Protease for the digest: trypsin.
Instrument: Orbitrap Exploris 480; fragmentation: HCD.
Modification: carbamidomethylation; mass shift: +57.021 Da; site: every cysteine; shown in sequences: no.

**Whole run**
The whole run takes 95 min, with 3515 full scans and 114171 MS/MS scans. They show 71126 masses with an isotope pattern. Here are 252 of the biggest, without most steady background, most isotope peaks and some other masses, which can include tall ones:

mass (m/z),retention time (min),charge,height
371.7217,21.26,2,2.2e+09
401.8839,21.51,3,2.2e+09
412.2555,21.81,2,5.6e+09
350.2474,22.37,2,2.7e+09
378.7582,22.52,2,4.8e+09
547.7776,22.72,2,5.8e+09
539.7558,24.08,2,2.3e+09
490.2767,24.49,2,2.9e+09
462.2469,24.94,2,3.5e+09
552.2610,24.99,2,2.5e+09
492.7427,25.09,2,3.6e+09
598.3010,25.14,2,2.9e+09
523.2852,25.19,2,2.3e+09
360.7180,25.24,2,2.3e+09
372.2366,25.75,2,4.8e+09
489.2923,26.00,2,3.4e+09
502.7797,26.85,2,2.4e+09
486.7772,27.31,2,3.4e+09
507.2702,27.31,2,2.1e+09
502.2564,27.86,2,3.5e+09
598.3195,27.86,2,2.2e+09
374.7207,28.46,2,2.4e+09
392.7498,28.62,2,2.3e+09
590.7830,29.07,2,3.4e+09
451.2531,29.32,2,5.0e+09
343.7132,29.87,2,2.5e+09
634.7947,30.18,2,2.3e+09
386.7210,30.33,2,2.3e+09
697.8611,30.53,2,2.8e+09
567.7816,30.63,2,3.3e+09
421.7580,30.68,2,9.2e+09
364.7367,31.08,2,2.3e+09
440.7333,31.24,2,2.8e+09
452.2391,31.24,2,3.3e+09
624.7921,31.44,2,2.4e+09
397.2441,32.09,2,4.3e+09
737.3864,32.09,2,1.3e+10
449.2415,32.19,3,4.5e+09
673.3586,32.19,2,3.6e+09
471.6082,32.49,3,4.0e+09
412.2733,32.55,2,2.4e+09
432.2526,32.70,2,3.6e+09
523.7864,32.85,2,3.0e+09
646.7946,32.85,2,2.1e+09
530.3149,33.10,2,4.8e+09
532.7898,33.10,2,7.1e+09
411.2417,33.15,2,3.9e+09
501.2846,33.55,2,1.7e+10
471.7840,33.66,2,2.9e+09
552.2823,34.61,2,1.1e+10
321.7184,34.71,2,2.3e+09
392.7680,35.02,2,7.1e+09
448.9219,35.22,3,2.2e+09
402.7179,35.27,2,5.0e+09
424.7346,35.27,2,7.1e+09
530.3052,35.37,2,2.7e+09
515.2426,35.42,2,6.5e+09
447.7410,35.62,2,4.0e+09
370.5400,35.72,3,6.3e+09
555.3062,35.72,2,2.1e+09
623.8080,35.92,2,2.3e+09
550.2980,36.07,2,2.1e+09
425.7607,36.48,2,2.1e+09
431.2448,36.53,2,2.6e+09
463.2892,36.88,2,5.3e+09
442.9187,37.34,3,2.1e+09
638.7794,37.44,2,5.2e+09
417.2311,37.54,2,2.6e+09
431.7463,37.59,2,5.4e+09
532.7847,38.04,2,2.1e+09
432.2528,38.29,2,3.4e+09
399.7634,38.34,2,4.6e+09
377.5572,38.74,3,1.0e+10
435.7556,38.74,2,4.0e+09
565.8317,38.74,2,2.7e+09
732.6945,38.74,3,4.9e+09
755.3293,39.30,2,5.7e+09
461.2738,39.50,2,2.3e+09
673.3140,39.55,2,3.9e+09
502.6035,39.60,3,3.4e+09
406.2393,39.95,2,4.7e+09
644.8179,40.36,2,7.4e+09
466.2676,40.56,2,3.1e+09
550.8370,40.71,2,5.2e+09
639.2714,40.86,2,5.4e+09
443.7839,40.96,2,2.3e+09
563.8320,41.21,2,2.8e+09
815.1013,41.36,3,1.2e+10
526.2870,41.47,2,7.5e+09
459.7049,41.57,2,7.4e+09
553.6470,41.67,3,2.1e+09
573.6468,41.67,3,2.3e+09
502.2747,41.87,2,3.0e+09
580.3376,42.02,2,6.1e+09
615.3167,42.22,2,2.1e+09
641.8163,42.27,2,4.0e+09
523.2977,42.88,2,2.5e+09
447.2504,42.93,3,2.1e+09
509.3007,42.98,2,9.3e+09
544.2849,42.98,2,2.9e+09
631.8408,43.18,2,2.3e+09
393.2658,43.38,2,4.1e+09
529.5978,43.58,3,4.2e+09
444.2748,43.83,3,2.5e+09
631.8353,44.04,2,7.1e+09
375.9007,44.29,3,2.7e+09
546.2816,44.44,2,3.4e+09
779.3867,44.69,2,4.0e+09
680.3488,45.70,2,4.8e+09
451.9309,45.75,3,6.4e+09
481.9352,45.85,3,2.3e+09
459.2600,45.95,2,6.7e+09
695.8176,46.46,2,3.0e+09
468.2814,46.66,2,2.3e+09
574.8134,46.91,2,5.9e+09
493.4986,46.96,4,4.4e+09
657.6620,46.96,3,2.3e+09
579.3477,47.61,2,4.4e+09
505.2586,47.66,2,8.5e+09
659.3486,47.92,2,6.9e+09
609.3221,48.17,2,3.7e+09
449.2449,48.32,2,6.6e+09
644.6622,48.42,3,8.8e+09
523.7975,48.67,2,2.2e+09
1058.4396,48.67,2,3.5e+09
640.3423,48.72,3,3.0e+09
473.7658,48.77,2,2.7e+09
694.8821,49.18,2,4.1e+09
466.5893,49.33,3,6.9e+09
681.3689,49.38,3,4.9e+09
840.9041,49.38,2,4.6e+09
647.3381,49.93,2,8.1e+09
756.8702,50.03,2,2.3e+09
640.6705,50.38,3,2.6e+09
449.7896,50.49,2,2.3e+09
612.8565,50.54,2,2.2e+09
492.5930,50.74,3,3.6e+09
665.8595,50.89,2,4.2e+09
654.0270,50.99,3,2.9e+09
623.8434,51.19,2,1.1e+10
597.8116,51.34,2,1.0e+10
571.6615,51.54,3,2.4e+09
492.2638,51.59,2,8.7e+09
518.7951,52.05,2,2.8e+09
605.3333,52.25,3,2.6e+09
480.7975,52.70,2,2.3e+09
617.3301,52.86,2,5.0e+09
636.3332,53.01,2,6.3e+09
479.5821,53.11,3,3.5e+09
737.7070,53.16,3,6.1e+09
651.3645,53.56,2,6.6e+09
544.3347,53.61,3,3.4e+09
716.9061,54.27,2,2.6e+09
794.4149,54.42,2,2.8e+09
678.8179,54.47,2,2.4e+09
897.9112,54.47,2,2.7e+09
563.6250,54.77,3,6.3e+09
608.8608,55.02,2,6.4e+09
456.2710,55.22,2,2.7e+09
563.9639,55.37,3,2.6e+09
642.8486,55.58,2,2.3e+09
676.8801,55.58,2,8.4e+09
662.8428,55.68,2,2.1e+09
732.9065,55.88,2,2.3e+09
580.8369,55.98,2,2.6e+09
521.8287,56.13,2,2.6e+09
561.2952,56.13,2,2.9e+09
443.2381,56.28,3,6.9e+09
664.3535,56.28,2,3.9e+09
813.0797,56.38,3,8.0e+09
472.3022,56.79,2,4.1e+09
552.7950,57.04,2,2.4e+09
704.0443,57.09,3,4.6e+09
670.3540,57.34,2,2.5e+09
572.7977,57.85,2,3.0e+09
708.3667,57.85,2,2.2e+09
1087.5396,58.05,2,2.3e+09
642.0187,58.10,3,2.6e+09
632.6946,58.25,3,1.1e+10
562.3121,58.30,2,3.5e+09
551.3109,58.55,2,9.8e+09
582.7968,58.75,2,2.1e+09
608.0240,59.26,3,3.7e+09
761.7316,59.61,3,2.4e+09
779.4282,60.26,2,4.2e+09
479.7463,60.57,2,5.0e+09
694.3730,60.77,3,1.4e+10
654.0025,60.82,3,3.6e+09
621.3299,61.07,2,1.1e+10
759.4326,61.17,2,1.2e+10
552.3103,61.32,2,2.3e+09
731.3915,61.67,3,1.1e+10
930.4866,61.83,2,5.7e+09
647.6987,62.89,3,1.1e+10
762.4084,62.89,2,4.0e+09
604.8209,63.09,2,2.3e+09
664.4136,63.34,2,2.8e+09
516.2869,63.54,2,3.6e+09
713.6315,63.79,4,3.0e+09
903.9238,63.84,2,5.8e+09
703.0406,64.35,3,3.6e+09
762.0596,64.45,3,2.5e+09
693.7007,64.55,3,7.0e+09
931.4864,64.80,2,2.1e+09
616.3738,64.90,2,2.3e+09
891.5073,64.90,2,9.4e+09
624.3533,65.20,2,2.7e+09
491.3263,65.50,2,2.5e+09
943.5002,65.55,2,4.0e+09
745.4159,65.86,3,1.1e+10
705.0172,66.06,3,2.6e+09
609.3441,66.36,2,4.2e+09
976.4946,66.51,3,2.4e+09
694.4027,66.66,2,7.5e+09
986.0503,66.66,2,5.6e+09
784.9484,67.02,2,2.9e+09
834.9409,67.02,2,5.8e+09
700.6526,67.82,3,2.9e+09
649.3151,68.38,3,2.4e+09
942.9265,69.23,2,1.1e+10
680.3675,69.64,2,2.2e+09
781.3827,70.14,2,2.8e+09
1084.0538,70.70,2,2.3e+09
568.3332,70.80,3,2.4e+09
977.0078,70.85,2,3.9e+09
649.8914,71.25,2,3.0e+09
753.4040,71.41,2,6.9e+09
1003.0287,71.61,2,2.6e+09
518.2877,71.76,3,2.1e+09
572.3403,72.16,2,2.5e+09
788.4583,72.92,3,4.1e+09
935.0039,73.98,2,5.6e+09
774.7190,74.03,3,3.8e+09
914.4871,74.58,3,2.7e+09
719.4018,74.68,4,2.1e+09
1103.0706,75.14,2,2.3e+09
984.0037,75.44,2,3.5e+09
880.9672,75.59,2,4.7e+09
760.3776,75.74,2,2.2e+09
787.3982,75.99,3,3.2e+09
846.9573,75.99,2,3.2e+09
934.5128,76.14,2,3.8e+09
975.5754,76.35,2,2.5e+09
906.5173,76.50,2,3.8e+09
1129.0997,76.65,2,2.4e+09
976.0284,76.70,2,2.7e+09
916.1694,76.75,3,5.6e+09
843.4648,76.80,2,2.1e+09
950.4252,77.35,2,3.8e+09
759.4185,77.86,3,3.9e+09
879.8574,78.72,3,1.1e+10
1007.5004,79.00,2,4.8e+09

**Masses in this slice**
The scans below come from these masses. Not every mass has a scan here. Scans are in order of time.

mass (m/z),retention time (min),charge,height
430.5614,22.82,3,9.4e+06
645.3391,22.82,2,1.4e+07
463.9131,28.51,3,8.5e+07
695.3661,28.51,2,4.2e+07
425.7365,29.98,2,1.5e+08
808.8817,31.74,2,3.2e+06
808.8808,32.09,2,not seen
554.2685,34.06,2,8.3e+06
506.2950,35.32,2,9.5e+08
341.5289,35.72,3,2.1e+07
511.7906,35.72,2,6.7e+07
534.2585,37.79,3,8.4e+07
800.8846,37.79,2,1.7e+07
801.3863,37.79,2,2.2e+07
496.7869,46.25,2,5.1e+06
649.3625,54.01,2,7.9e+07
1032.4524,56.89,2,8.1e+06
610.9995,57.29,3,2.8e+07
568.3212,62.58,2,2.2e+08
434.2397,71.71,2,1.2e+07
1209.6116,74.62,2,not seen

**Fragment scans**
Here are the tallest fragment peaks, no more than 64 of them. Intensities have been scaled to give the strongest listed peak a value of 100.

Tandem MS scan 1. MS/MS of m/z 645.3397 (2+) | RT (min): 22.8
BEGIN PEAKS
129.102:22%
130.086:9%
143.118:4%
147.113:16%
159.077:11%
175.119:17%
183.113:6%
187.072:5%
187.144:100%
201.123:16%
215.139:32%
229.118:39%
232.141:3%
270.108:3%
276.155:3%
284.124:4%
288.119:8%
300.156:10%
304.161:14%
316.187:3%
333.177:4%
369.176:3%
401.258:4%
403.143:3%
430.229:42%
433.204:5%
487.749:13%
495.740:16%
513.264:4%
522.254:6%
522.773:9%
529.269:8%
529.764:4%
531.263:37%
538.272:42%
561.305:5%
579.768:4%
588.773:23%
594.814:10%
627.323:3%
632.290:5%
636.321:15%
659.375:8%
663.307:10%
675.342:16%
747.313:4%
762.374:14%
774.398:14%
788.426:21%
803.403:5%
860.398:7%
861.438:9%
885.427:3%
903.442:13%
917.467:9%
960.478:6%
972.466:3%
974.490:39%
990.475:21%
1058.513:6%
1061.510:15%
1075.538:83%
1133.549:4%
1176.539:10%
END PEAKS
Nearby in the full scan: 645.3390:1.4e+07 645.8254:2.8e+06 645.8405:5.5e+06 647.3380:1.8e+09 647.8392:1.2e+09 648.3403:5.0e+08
Peak identities:
159.077,internal TG
175.119,y1
187.072,internal GE
187.144,a2
215.139,b2
270.108,internal TGE-H2O
288.119,internal TGE
300.156,internal GEL
304.161,y2
316.187,b3
433.204,y3
487.749,y8++
529.269,y9-H2O++
529.764,y9-NH3++
538.272,y9++
594.814,y10++
675.342,y5
788.426,y6
917.467,y7
974.490,y8
1058.513,y9-NH3
1075.538,y9
Shortlist:
1. TLTGELNKEER (99%)

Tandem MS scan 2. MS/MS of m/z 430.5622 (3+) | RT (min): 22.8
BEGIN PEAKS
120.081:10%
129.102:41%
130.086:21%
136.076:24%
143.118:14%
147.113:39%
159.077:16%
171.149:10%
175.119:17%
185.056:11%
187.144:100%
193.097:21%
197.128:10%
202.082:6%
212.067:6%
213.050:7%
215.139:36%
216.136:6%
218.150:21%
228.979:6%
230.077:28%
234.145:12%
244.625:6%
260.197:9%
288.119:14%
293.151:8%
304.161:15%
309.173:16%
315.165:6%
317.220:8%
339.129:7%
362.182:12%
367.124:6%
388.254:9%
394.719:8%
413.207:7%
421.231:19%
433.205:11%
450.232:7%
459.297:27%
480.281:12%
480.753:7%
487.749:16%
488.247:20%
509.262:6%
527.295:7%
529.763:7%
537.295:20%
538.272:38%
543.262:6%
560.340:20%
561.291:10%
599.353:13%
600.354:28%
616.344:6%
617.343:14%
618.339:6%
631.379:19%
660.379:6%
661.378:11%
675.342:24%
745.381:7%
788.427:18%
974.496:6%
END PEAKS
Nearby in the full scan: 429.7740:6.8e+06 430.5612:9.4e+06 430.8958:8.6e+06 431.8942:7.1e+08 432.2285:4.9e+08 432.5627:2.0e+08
Same neutral mass as scan 1, at another charge and at about the same time. Recurring here: scan 1's y1, y2, y3, y5, y6, y8, y8++ and y9++.
Peak identities:
175.119,y1
187.144,a2
197.128,b2-H2O
215.139,b2
288.119,internal TGE
304.161,y2
394.719,y6++
433.205,y3
450.232,y7-H2O++
487.749,y8++
529.763,y9-NH3++
538.272,y9++
675.342,y5
788.427,y6
974.496,y8
Shortlist:
1. TLTGELNKEER (99%)

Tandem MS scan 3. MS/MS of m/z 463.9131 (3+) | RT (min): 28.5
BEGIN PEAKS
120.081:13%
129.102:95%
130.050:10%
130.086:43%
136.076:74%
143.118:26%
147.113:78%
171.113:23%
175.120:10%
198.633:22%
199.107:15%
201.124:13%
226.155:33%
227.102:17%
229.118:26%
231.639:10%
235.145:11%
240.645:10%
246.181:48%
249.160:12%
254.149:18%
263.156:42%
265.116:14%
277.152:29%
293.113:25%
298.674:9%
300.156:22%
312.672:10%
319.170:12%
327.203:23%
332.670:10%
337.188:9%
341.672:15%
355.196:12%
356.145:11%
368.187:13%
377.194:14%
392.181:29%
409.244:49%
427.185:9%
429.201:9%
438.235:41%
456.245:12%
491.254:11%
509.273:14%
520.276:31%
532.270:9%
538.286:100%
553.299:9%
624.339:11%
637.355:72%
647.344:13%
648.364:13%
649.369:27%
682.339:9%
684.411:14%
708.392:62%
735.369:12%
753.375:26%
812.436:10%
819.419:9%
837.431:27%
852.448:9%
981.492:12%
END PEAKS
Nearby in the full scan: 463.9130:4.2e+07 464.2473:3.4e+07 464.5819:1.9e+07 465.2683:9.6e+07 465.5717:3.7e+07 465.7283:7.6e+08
Peak identities:
129.102,y1-H2O
130.086,y1-NH3
136.076,imm(Y)
143.118,internal AV-CO
147.113,y1
171.113,internal AV
199.107,internal TP
201.124,internal VE-CO
226.155,b2
227.102,internal PE
229.118,internal VE
246.181,y2
265.116,internal EY-CO
277.152,b5++
293.113,internal EY
300.156,internal EAV
327.203,b3
332.670,b6-H2O++
341.672,b6++
356.145,internal PEE
368.187,b7-H2O++
377.194,b7++
392.181,internal VEY
409.244,y3
427.185,internal PEEA
456.245,internal KTPE
491.254,b9++
520.276,y4-H2O
532.270,y9++
538.286,y4
553.299,b5
637.355,y5
682.339,b6
708.392,y6
735.369,b7-H2O
753.375,b7
819.419,y7-H2O
837.431,y7
852.448,b8
981.492,b9
Shortlist:
1. PKTPEEAVEYVK (99%)

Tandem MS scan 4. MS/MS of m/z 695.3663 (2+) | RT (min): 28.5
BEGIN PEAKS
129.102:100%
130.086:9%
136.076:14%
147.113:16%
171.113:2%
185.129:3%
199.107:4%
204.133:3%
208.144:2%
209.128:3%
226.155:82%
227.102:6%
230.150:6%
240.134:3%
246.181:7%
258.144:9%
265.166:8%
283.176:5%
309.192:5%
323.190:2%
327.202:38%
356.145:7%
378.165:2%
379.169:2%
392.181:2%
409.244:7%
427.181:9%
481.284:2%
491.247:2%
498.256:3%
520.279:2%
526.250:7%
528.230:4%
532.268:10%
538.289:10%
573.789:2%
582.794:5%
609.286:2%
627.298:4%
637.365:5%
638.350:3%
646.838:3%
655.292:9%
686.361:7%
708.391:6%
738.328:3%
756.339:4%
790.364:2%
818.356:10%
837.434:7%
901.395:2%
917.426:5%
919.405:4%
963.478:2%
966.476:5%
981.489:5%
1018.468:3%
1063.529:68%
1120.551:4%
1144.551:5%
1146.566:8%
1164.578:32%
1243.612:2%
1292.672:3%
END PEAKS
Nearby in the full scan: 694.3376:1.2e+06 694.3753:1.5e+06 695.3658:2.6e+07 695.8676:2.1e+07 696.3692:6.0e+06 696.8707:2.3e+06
The same neutral mass as scan 3, at another charge and at about the same time. Recurring here: scan 3's b9++, y1, y2, y3, y4, y6, y7 and y9++.
Peak identities:
129.102,y1-H2O
130.086,y1-NH3
136.076,imm(Y)
147.113,y1
171.113,internal AV
199.107,internal TP
208.144,b2-H2O
209.128,b2-NH3
226.155,b2
227.102,internal PE
230.150,internal KT
246.181,y2
309.192,b3-H2O
327.202,b3
356.145,internal PEE
392.181,internal VEY
409.244,y3
427.181,internal PEEA
491.247,b9++
520.279,y4-H2O
526.250,internal PEEAV
532.268,y9++
538.289,y4
573.789,y10-H2O++
582.794,y10++
646.838,y11++
655.292,internal PEEAVE
686.361,precursor-H2O++
708.391,y6
837.434,y7
963.478,b9-H2O
966.476,y8
981.489,b9
1063.529,y9
1144.551,b10
1146.566,y10-H2O
1164.578,y10
1243.612,b11
1292.672,y11
Shortlist:
1. PKTPEEAVEYVK (99%)

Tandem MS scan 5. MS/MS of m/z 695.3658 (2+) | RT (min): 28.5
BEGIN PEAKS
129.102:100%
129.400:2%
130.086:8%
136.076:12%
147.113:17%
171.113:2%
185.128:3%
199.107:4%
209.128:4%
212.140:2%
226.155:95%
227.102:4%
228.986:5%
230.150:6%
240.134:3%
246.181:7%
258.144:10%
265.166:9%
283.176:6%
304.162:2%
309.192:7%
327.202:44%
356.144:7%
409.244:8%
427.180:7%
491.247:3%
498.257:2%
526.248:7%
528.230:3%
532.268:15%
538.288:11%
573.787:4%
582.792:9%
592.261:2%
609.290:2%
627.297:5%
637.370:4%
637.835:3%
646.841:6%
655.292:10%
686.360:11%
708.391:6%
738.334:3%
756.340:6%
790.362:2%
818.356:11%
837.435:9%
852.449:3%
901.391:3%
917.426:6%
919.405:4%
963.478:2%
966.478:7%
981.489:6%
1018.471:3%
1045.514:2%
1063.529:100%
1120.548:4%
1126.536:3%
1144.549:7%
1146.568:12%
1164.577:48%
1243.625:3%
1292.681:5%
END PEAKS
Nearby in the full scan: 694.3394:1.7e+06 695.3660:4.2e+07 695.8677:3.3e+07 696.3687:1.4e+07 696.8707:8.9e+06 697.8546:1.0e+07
Same neutral mass as scan 3, in a different charge state and at about the same time. Recurring here: scan 3's b9++, y1, y2, y3, y4, y6, y7 and y9++.
Peak identities:
129.102,y1-H2O
130.086,y1-NH3
136.076,imm(Y)
147.113,y1
171.113,internal AV
199.107,internal TP
209.128,b2-NH3
212.140,internal KT-H2O
226.155,b2
227.102,internal PE
230.150,internal KT
246.181,y2
309.192,b3-H2O
327.202,b3
356.144,internal PEE
409.244,y3
427.180,internal PEEA
491.247,b9++
526.248,internal PEEAV
532.268,y9++
538.288,y4
573.787,y10-H2O++
582.792,y10++
637.835,y11-H2O++
646.841,y11++
655.292,internal PEEAVE
686.360,precursor-H2O++
708.391,y6
837.435,y7
852.449,b8
963.478,b9-H2O
966.478,y8
981.489,b9
1045.514,y9-H2O
1063.529,y9
1126.536,b10-H2O
1144.549,b10
1146.568,y10-H2O
1164.577,y10
1243.625,b11
1292.681,y11
Shortlist:
1. PKTPEEAVEYVK (99%)

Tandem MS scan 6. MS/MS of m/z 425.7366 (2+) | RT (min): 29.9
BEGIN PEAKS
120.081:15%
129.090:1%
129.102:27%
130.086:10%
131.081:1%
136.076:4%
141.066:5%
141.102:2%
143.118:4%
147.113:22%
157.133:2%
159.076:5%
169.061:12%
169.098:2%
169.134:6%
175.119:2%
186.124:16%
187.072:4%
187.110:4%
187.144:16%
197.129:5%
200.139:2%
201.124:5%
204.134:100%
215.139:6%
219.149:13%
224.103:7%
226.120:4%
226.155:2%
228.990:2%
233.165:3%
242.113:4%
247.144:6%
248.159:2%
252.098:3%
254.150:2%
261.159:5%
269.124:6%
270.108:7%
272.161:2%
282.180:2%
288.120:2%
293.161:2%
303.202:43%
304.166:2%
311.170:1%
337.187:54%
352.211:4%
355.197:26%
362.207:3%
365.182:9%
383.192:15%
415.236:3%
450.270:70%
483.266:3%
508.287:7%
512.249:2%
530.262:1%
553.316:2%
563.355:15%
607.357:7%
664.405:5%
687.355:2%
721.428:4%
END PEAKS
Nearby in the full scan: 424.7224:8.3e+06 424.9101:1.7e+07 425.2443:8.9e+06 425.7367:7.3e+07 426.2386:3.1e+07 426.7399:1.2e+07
Peak identities: no ion series assigned
Shortlist: unknown

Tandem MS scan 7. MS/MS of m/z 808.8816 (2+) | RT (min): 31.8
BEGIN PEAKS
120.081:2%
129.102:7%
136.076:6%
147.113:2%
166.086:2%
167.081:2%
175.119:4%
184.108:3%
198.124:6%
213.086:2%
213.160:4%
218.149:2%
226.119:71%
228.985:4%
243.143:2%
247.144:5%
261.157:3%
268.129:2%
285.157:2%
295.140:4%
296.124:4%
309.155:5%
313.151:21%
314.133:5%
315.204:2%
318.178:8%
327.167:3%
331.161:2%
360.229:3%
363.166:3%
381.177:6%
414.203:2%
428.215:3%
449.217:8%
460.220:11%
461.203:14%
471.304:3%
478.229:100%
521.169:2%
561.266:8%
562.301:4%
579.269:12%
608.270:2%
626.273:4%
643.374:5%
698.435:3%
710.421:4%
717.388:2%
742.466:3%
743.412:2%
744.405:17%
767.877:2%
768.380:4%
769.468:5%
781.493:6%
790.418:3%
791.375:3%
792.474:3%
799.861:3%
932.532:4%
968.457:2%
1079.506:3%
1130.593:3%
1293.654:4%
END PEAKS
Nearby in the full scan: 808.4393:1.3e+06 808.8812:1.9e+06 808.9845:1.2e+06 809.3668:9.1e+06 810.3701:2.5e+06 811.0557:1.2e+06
Peak identities:
129.102,y1-H2O
136.076,imm(Y)
147.113,y1
218.149,y2
315.204,y3
471.304,y4
521.169,b4-NH3
698.435,y6
769.468,y7
932.532,y8
1130.593,y10-CH4SO
1293.654,y11-CH4SO
Shortlist:
1. QMYDM[Oxidation]YANLRPAK (80%)
2. QMYDM[Oxidation]YANIRPAK (5%)

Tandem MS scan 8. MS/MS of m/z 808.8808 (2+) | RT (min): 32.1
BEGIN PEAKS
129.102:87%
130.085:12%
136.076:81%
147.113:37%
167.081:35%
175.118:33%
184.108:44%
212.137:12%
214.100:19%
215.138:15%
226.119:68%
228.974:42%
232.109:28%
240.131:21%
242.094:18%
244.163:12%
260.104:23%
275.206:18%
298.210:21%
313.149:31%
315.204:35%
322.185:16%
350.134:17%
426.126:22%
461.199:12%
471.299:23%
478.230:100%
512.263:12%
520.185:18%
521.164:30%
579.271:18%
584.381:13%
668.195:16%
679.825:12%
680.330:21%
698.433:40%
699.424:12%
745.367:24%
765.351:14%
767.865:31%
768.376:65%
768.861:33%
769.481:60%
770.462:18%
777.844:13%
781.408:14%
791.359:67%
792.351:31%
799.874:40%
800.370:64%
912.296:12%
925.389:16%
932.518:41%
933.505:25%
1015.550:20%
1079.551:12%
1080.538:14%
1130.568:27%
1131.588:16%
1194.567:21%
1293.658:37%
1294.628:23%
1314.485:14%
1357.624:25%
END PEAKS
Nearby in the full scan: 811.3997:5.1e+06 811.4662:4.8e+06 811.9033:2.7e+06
Peak identities:
129.102,y1-H2O
130.085,y1-NH3
136.076,imm(Y)
147.113,y1
232.109,a2
242.094,b2-H2O
260.104,b2
315.204,y3
426.126,internal YDM[Oxidation]
471.299,y4
520.185,b4-H2O
521.164,b4-NH3
584.381,y5
668.195,b5-NH3
698.433,y6
799.874,precursor-H2O++
800.370,precursor-NH3++
932.518,y8
1015.550,y9-CH4SO
1079.551,y9
1194.567,y10
1357.624,y11
Shortlist:
1. QMYDM[Oxidation]YANLRPAK (90%)
2. QMYDM[Oxidation]YANIRPAK (10%)

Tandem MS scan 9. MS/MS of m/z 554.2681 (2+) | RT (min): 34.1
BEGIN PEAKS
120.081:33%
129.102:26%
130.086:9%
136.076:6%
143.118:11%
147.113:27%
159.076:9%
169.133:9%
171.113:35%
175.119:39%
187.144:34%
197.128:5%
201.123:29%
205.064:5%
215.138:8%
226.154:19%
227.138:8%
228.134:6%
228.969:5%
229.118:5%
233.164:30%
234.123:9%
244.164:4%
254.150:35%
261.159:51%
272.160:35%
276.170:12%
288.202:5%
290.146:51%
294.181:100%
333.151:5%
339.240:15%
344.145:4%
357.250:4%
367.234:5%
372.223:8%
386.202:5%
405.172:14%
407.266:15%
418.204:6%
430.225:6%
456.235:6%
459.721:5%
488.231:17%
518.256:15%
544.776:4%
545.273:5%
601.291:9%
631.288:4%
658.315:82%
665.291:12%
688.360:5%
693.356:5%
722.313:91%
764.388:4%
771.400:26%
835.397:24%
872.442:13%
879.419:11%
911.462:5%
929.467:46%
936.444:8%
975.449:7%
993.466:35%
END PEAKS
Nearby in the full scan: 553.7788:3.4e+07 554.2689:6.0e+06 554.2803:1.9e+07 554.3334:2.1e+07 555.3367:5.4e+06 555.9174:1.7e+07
Peak identities:
120.081,imm(F)
129.102,y1-H2O
130.086,y1-NH3
147.113,y1
201.123,a2
229.118,b2
344.145,b3
372.223,y3
693.356,y6
764.388,y7
879.419,y8
Shortlist:
1. DIDAFSSPQK (65%)

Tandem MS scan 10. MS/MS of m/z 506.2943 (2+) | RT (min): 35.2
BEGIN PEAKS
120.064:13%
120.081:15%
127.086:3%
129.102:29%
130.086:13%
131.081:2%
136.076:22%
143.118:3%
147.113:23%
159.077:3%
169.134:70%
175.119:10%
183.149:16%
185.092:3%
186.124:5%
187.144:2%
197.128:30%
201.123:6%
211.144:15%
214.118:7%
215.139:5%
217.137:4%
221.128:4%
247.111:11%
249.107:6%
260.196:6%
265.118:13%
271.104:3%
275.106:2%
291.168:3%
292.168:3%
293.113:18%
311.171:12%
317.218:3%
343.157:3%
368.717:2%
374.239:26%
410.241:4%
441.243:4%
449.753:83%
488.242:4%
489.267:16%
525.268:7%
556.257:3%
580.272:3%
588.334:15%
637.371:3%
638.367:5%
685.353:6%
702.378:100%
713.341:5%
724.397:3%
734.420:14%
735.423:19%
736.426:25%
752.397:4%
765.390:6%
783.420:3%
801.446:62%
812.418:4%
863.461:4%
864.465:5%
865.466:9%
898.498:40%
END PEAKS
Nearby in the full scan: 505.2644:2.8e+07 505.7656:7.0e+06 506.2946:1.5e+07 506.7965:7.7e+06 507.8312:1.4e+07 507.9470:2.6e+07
Peak identities:
129.102,y1-H2O
130.086,y1-NH3
147.113,y1
169.134,internal PV-CO
183.149,a2
186.124,internal VN-CO
197.128,internal PV
211.144,b2
214.118,internal VN
260.196,y2
311.171,internal PVN
317.218,y3
374.239,y4
410.241,internal PVNV
441.243,y9-NH3++
449.753,y9++
489.267,y5
525.268,internal PVNVD
588.334,y6
685.353,y7-NH3
702.378,y7
724.397,a8
752.397,b8
801.446,y8
898.498,y9
Shortlist:
1. IPVNVDGGLK (99%)

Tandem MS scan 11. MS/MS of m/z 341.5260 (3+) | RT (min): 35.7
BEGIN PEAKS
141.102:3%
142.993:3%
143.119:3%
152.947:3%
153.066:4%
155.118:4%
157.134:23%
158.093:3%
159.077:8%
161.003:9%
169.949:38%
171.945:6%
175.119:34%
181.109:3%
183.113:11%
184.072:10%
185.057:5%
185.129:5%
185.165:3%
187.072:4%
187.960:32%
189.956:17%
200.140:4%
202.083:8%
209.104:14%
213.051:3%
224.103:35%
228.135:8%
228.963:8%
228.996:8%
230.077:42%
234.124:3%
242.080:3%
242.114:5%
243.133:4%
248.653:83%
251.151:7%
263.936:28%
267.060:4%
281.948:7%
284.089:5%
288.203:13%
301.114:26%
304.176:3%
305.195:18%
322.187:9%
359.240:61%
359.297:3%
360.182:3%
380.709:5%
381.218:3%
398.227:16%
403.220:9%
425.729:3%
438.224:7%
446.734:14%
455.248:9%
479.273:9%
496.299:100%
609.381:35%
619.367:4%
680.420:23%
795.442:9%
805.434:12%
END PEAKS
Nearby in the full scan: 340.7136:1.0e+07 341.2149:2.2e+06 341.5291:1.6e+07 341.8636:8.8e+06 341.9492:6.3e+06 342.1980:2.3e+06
Peak identities:
157.134,internal AL-CO
158.093,y1-NH3
159.077,internal DA-CO
175.119,y1
181.109,internal HA-CO
185.129,internal AL
187.072,internal DA
200.140,a2
202.083,internal ND-CO
209.104,internal HA
228.135,b2
230.077,internal ND
248.653,y4++
251.151,internal LH
288.203,y2
301.114,internal NDA
305.195,y5++
322.187,internal ALH
359.240,y3
398.227,y7++
446.734,y8-NH3++
455.248,y8++
479.273,y4-NH3
496.299,y4
609.381,y5
680.420,y6
795.442,y7
Shortlist:
1. INDALHALR (90%)

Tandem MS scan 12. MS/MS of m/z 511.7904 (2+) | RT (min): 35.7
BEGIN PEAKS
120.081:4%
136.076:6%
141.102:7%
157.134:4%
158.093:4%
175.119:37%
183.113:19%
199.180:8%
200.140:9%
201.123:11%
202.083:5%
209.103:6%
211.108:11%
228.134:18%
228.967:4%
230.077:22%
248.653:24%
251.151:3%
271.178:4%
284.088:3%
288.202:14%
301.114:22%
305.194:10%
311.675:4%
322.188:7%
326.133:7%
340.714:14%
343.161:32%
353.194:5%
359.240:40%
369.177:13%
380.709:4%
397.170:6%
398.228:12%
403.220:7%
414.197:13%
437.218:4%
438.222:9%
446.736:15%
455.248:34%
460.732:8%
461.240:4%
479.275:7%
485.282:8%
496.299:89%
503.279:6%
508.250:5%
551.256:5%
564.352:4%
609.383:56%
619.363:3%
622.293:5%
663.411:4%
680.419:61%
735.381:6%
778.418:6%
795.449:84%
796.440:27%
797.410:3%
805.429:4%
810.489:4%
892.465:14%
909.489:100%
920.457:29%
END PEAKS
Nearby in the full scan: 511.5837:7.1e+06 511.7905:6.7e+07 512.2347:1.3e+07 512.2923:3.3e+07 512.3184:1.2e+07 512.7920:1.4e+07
Same neutral mass as scan 11, in a different charge state and at about the same time. The peaks in common include scan 11's y4, y4++, y5, y5++, y6, y7, y7++ and y8++.
Peak identities:
158.093,y1-NH3
175.119,y1
200.140,a2
202.083,internal ND-CO
209.103,internal HA
211.108,b2-NH3
228.134,b2
230.077,internal ND
248.653,y4++
251.151,internal LH
271.178,y2-NH3
288.202,y2
301.114,internal NDA
305.194,y5++
322.188,internal ALH
326.133,b3-NH3
340.714,y6++
343.161,b3
359.240,y3
397.170,b4-NH3
398.228,y7++
414.197,b4
446.736,y8-NH3++
455.248,y8++
479.275,y4-NH3
496.299,y4
503.279,precursor-NH3++
609.383,y5
680.419,y6
735.381,b7
778.418,y7-NH3
795.449,y7
892.465,y8-NH3
909.489,y8
Shortlist:
1. INDALHALR (99%)

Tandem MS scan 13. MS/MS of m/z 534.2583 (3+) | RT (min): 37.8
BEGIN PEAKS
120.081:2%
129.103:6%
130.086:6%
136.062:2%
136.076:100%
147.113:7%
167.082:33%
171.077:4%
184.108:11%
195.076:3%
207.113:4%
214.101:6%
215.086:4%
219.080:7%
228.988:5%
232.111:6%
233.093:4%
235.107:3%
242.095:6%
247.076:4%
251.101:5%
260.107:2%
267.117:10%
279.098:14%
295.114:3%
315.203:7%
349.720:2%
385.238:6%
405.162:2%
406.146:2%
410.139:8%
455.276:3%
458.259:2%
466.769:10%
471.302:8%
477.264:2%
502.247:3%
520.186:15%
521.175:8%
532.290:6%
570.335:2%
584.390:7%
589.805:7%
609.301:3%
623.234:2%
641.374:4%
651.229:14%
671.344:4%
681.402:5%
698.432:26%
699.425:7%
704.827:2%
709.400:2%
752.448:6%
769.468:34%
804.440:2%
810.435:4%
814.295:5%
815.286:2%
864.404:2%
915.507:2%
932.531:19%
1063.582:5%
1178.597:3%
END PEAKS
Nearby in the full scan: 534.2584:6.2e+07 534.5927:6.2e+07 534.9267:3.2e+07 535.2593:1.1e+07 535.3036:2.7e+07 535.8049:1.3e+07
Relative to scan 8, the neutral mass is about 15.99 Da lighter. The peaks in common include that scan's b2, y1, y3, y4, y5, y6 and y8. Shifted by that mass: that scan's y10 to 1178.597.
Peak identities:
129.103,y1-H2O
130.086,y1-NH3
136.076,imm(Y)
147.113,y1
207.113,internal YA-CO
219.080,internal DM-CO
232.111,a2
235.107,internal YA
242.095,b2-H2O
247.076,internal DM
251.101,internal YD-CO
260.107,b2
267.117,internal MY-CO
279.098,internal YD
295.114,internal MY
315.203,y3
349.720,y6++
385.238,y7++
405.162,b3-H2O
406.146,b3-NH3
410.139,internal MYD
455.276,internal ANLR
458.259,y8-NH3++
466.769,y8++
471.302,y4
520.186,b4-H2O
521.175,b4-NH3
532.290,y9++
584.390,y5
589.805,y10++
651.229,b5-H2O
681.402,y6-NH3
698.432,y6
752.448,y7-NH3
769.468,y7
814.295,b6-H2O
915.507,y8-NH3
932.531,y8
1063.582,y9
1178.597,y10
Shortlist:
1. QMYDMYANLRPAK (90%)
2. QMYDMYANIRPAK (10%)

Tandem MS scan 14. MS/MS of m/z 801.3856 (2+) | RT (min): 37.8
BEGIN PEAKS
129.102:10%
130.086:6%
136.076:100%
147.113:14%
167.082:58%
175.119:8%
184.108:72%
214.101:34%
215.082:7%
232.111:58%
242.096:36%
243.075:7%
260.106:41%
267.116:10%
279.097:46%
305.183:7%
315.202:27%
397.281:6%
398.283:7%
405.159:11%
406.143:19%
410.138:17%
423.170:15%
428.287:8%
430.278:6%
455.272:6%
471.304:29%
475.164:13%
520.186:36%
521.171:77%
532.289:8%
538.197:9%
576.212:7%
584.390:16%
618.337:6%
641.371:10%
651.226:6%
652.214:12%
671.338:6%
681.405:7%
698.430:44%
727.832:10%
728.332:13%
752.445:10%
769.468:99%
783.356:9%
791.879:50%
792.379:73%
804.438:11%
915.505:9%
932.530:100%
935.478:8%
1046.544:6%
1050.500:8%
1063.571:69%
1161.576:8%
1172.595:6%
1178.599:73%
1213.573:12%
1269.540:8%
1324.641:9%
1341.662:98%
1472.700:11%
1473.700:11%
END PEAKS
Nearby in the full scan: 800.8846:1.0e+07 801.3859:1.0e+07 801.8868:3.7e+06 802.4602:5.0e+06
Peak identities:
129.102,y1-H2O
130.086,y1-NH3
136.076,imm(Y)
147.113,y1
232.111,a2
242.096,b2-H2O
260.106,b2
279.097,internal YD
315.202,y3
405.159,b3-H2O
406.143,b3-NH3
410.138,internal MYD
423.170,b3
455.272,internal ANLR
471.304,y4
520.186,b4-H2O
521.171,b4-NH3
532.289,y9++
538.197,b4
584.390,y5
651.226,b5-H2O
652.214,b5-NH3
671.338,y11++
681.405,y6-NH3
698.430,y6
727.832,b12++
728.332,b12++ isotope
752.445,y7-NH3
769.468,y7
791.879,precursor-H2O++
792.379,precursor-H2O++ isotope
915.505,y8-NH3
932.530,y8
1046.544,y9-NH3
1063.571,y9
1161.576,y10-NH3
1178.599,y10
1269.540,b10-NH3
1324.641,y11-NH3
1341.662,y11
1472.700,y12
1473.700,y12 isotope
Shortlist:
1. QMYDMYANLRPAK with an M+1 precursor (65%)
2. QMYDMYANIRPAK with an M+1 precursor (35%)

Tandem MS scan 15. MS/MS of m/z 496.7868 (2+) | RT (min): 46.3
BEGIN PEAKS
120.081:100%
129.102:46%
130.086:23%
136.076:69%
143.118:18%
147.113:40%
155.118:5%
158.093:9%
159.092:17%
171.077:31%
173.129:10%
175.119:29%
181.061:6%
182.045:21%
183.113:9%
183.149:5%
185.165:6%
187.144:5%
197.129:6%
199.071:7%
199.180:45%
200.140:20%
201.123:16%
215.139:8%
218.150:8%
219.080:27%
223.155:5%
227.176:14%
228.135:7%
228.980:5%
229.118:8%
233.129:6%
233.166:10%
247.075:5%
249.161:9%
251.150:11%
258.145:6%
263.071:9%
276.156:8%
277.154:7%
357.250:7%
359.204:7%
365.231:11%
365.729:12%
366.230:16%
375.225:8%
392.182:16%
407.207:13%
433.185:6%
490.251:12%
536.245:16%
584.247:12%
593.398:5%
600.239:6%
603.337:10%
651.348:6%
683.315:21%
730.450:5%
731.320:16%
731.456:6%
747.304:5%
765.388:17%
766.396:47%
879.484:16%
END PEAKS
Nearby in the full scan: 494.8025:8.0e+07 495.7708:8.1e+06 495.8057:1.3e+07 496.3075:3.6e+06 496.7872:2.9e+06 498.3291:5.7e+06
Peak identities:
129.102,y1-H2O
130.086,y1-NH3
136.076,imm(Y)
147.113,y1
199.180,a2
227.176,b2
258.145,y2-H2O
276.156,y2
375.225,y3
392.182,internal YLD
490.251,y4
603.337,y5
766.396,y6
879.484,y7
Shortlist:
1. ILYLDVEK (99%)

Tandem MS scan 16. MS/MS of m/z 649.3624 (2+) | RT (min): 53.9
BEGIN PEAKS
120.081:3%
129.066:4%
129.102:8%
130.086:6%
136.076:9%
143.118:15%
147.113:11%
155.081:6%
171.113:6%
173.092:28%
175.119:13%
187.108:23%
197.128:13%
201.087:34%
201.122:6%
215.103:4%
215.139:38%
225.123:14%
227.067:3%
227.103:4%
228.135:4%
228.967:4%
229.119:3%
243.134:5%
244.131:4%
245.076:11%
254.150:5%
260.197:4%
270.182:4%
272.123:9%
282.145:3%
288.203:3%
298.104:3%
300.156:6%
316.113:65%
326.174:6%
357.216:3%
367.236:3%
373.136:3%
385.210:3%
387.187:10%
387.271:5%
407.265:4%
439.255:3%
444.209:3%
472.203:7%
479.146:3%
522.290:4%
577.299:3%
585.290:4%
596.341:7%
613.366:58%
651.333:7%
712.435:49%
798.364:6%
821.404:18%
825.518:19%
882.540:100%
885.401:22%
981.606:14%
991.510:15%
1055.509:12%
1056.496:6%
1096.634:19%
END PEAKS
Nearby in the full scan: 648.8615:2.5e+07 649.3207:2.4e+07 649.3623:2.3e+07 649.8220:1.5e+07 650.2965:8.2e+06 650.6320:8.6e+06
Peak identities:
143.118,internal GI-CO
171.113,internal GI
173.092,a2
175.119,y1
187.108,internal DV-CO
197.128,internal VP
201.087,b2
201.122,internal EV-CO
215.103,internal DV
227.067,internal ED-H2O
227.103,internal PE
229.119,internal EV
245.076,internal ED
270.182,internal VGI
272.123,internal DVG
288.203,y2
298.104,b3-H2O
316.113,b3
367.236,internal GIVP
385.210,internal DVGI
387.271,y3
439.255,internal IVPE
444.209,a5
472.203,b5
585.290,b6
596.341,y5-NH3
613.366,y5
712.435,y6
825.518,y7
882.540,y8
981.606,y9
991.510,b10-H2O
1096.634,y10
Shortlist:
1. AEDVGIVPEVIR with an M+1 precursor (99%)

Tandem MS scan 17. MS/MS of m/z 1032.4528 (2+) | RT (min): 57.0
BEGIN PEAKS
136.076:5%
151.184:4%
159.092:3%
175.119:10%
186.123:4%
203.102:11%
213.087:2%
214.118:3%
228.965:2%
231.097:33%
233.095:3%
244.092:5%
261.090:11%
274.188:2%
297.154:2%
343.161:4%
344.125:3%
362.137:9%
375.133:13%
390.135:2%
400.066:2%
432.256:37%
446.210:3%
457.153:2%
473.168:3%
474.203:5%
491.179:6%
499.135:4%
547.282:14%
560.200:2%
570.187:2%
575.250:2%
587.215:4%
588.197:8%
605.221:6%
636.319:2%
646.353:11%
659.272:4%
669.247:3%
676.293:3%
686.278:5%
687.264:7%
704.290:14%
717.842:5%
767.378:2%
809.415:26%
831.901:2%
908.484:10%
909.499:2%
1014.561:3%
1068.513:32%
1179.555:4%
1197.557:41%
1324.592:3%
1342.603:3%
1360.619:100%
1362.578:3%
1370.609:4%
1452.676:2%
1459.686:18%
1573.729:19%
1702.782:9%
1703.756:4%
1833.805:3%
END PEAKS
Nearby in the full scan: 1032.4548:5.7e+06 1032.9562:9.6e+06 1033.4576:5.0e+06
Peak identities:
136.076,imm(Y)
175.119,y1
186.123,internal NV-CO
203.102,a2
213.087,b2-H2O
214.118,internal NV
231.097,b2
233.095,internal EM-CO
244.092,internal EN
261.090,internal EM
274.188,y2
343.161,internal ENV
344.125,b3-H2O
362.137,b3
375.133,internal MEN
390.135,internal EME
432.256,y4
473.168,b4-H2O
474.203,internal MENV
491.179,b4
547.282,y5
587.215,b5-H2O
588.197,b5-NH3
605.221,b5
646.353,y6
676.293,a6
686.278,b6-H2O
687.264,b6-NH3
704.290,b6
809.415,y7
908.484,y8
1068.513,y9
1179.555,y10-H2O
1197.557,y10
1342.603,y11-H2O
1360.619,y11
1459.686,y12
1573.729,y13
1702.782,y14
1833.805,y15
Shortlist:
1. TEMENVYECVYVDGTVR (99%)

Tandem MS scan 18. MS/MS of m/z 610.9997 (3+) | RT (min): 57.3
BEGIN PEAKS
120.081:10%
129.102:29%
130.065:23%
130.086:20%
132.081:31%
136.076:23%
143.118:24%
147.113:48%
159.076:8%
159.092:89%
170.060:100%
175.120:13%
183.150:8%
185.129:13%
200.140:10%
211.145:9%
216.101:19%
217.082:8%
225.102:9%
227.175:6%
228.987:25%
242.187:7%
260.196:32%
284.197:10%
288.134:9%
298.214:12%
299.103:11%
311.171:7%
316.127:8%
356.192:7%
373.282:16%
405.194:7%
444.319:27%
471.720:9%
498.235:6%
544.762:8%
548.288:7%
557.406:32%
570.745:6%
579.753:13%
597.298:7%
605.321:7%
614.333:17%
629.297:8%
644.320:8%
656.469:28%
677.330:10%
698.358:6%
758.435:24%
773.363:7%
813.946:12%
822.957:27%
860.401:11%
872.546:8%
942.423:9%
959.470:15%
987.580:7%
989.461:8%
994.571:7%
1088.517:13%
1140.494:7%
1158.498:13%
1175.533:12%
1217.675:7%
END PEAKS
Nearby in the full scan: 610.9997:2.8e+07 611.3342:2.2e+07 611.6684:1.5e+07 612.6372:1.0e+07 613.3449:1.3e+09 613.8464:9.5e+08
Peak identities:
129.102,y1-H2O
130.086,y1-NH3
147.113,y1
159.092,imm(W)
185.129,internal LA
200.140,internal GK[Methyl]
217.082,internal SE
227.175,internal LI
242.187,y2-H2O
260.196,y2
284.197,internal VLA
288.134,a2
298.214,internal LAL
316.127,b2
373.282,y3
444.319,y4
471.720,b8-NH3++
498.235,b4-NH3
557.406,y5
579.753,b10-NH3++
597.298,b5-NH3
605.321,precursor-NH3+++
614.333,b5
629.297,b11-NH3++
656.469,y6
698.358,b6-NH3
758.435,y14++
813.946,y15-H2O++
822.957,y15++
872.546,y8
942.423,b8-NH3
987.580,y9
1158.498,b10-NH3
1175.533,b10
1217.675,y11
Shortlist:
1. WEGK[Methyl]VTEDSEVLALIK (85%)

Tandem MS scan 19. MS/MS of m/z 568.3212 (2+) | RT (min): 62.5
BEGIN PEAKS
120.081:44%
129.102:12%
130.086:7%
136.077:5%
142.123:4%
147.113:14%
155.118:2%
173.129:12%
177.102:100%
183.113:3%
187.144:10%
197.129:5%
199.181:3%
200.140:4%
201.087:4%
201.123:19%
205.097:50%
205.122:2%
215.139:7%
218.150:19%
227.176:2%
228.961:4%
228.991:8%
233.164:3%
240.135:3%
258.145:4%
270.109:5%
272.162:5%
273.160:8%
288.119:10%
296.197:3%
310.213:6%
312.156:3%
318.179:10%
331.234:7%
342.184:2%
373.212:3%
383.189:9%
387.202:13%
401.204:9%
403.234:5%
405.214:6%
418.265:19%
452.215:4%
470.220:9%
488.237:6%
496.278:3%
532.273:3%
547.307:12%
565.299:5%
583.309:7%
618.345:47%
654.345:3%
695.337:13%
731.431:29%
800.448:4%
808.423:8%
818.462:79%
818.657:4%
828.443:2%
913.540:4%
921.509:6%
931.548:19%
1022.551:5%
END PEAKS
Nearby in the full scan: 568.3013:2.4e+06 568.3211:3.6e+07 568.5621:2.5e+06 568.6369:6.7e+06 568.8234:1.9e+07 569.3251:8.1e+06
Peak identities:
120.081,imm(F)
129.102,y1-H2O
130.086,y1-NH3
147.113,y1
177.102,a2
200.140,y2-H2O
201.087,internal AE
201.123,y2-NH3
205.097,b2
218.150,y2
270.109,internal AES-H2O
272.162,internal SIA
288.119,internal AES
318.179,b3
331.234,y3
387.202,b4-H2O
401.204,internal SIAE
405.214,b4
418.265,y4
547.307,y5
618.345,y6
731.431,y7
800.448,y8-H2O
818.462,y8
913.540,y9-H2O
931.548,y9
Shortlist:
1. GFLSIAESIAK (99%)

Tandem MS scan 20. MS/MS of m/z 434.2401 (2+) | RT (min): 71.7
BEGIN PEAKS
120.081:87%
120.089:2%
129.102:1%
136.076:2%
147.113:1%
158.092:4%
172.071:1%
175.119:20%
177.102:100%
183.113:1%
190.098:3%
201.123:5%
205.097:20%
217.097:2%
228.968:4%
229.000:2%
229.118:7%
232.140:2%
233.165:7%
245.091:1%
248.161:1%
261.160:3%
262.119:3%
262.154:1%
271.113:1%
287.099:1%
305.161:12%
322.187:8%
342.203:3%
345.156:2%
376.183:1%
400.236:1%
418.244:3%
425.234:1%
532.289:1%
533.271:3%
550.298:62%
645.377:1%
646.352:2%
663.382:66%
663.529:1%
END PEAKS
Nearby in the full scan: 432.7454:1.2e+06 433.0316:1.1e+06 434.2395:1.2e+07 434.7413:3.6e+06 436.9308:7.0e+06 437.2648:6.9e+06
Peak identities: no ion series assigned
Shortlist: unidentified

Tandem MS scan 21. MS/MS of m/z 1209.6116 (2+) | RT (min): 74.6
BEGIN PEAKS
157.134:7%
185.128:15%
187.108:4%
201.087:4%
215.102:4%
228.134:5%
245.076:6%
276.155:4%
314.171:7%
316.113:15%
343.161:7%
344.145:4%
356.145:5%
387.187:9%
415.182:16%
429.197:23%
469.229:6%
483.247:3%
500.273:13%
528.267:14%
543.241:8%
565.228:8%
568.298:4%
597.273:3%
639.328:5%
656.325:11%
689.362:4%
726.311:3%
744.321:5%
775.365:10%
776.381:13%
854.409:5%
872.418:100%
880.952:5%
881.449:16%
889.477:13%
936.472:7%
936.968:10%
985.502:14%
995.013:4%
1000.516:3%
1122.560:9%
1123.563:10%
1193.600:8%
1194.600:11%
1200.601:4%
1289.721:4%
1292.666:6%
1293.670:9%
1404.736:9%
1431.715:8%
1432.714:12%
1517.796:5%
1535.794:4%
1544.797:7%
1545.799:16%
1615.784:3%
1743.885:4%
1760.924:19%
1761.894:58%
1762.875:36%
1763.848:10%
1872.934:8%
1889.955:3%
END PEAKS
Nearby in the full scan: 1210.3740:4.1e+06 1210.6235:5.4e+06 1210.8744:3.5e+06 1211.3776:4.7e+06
Peak identities:
157.134,a2
185.128,b2
276.155,y2
314.171,b3
316.113,internal AED
343.161,internal DVQ
344.145,internal EDV
356.145,internal PEE
415.182,internal AEDV
429.197,b4
469.229,internal PEEI
500.273,a5
528.267,b5
568.298,internal PEEIV
639.328,y11-NH3++
656.325,b6
1200.601,precursor-H2O++
1431.715,b13
1432.714,b13 isotope
1544.797,b14
Shortlist:
1. IAEDVQPEEIVAHLPLLCDEK (65%)

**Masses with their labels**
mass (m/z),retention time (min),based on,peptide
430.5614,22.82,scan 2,TLTGELNKEER
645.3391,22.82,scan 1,TLTGELNKEER
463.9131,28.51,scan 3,PKTPEEAVEYVK
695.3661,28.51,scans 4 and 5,PKTPEEAVEYVK
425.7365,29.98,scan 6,unknown
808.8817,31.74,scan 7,QMYDM[Oxidation]YANLRPAK (I or L uncertain)
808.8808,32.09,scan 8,QMYDM[Oxidation]YANLRPAK
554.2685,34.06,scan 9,DIDAFSSPQK (uncertain)
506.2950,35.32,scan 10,IPVNVDGGLK
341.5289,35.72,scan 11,INDALHALR
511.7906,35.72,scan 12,INDALHALR
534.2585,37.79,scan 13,QMYDMYANLRPAK
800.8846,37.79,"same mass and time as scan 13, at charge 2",QMYDMYANLRPAK
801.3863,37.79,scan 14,QMYDMYANLRPAK with an M+1 precursor (I or L uncertain)
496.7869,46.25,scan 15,ILYLDVEK
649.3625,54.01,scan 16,AEDVGIVPEVIR with an M+1 precursor
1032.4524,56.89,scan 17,TEMENVYECVYVDGTVR
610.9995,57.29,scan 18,WEGK[Methyl]VTEDSEVLALIK
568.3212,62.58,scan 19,GFLSIAESIAK
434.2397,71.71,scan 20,unknown
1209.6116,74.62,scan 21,IAEDVQPEEIVAHLPLLCDEK (uncertain)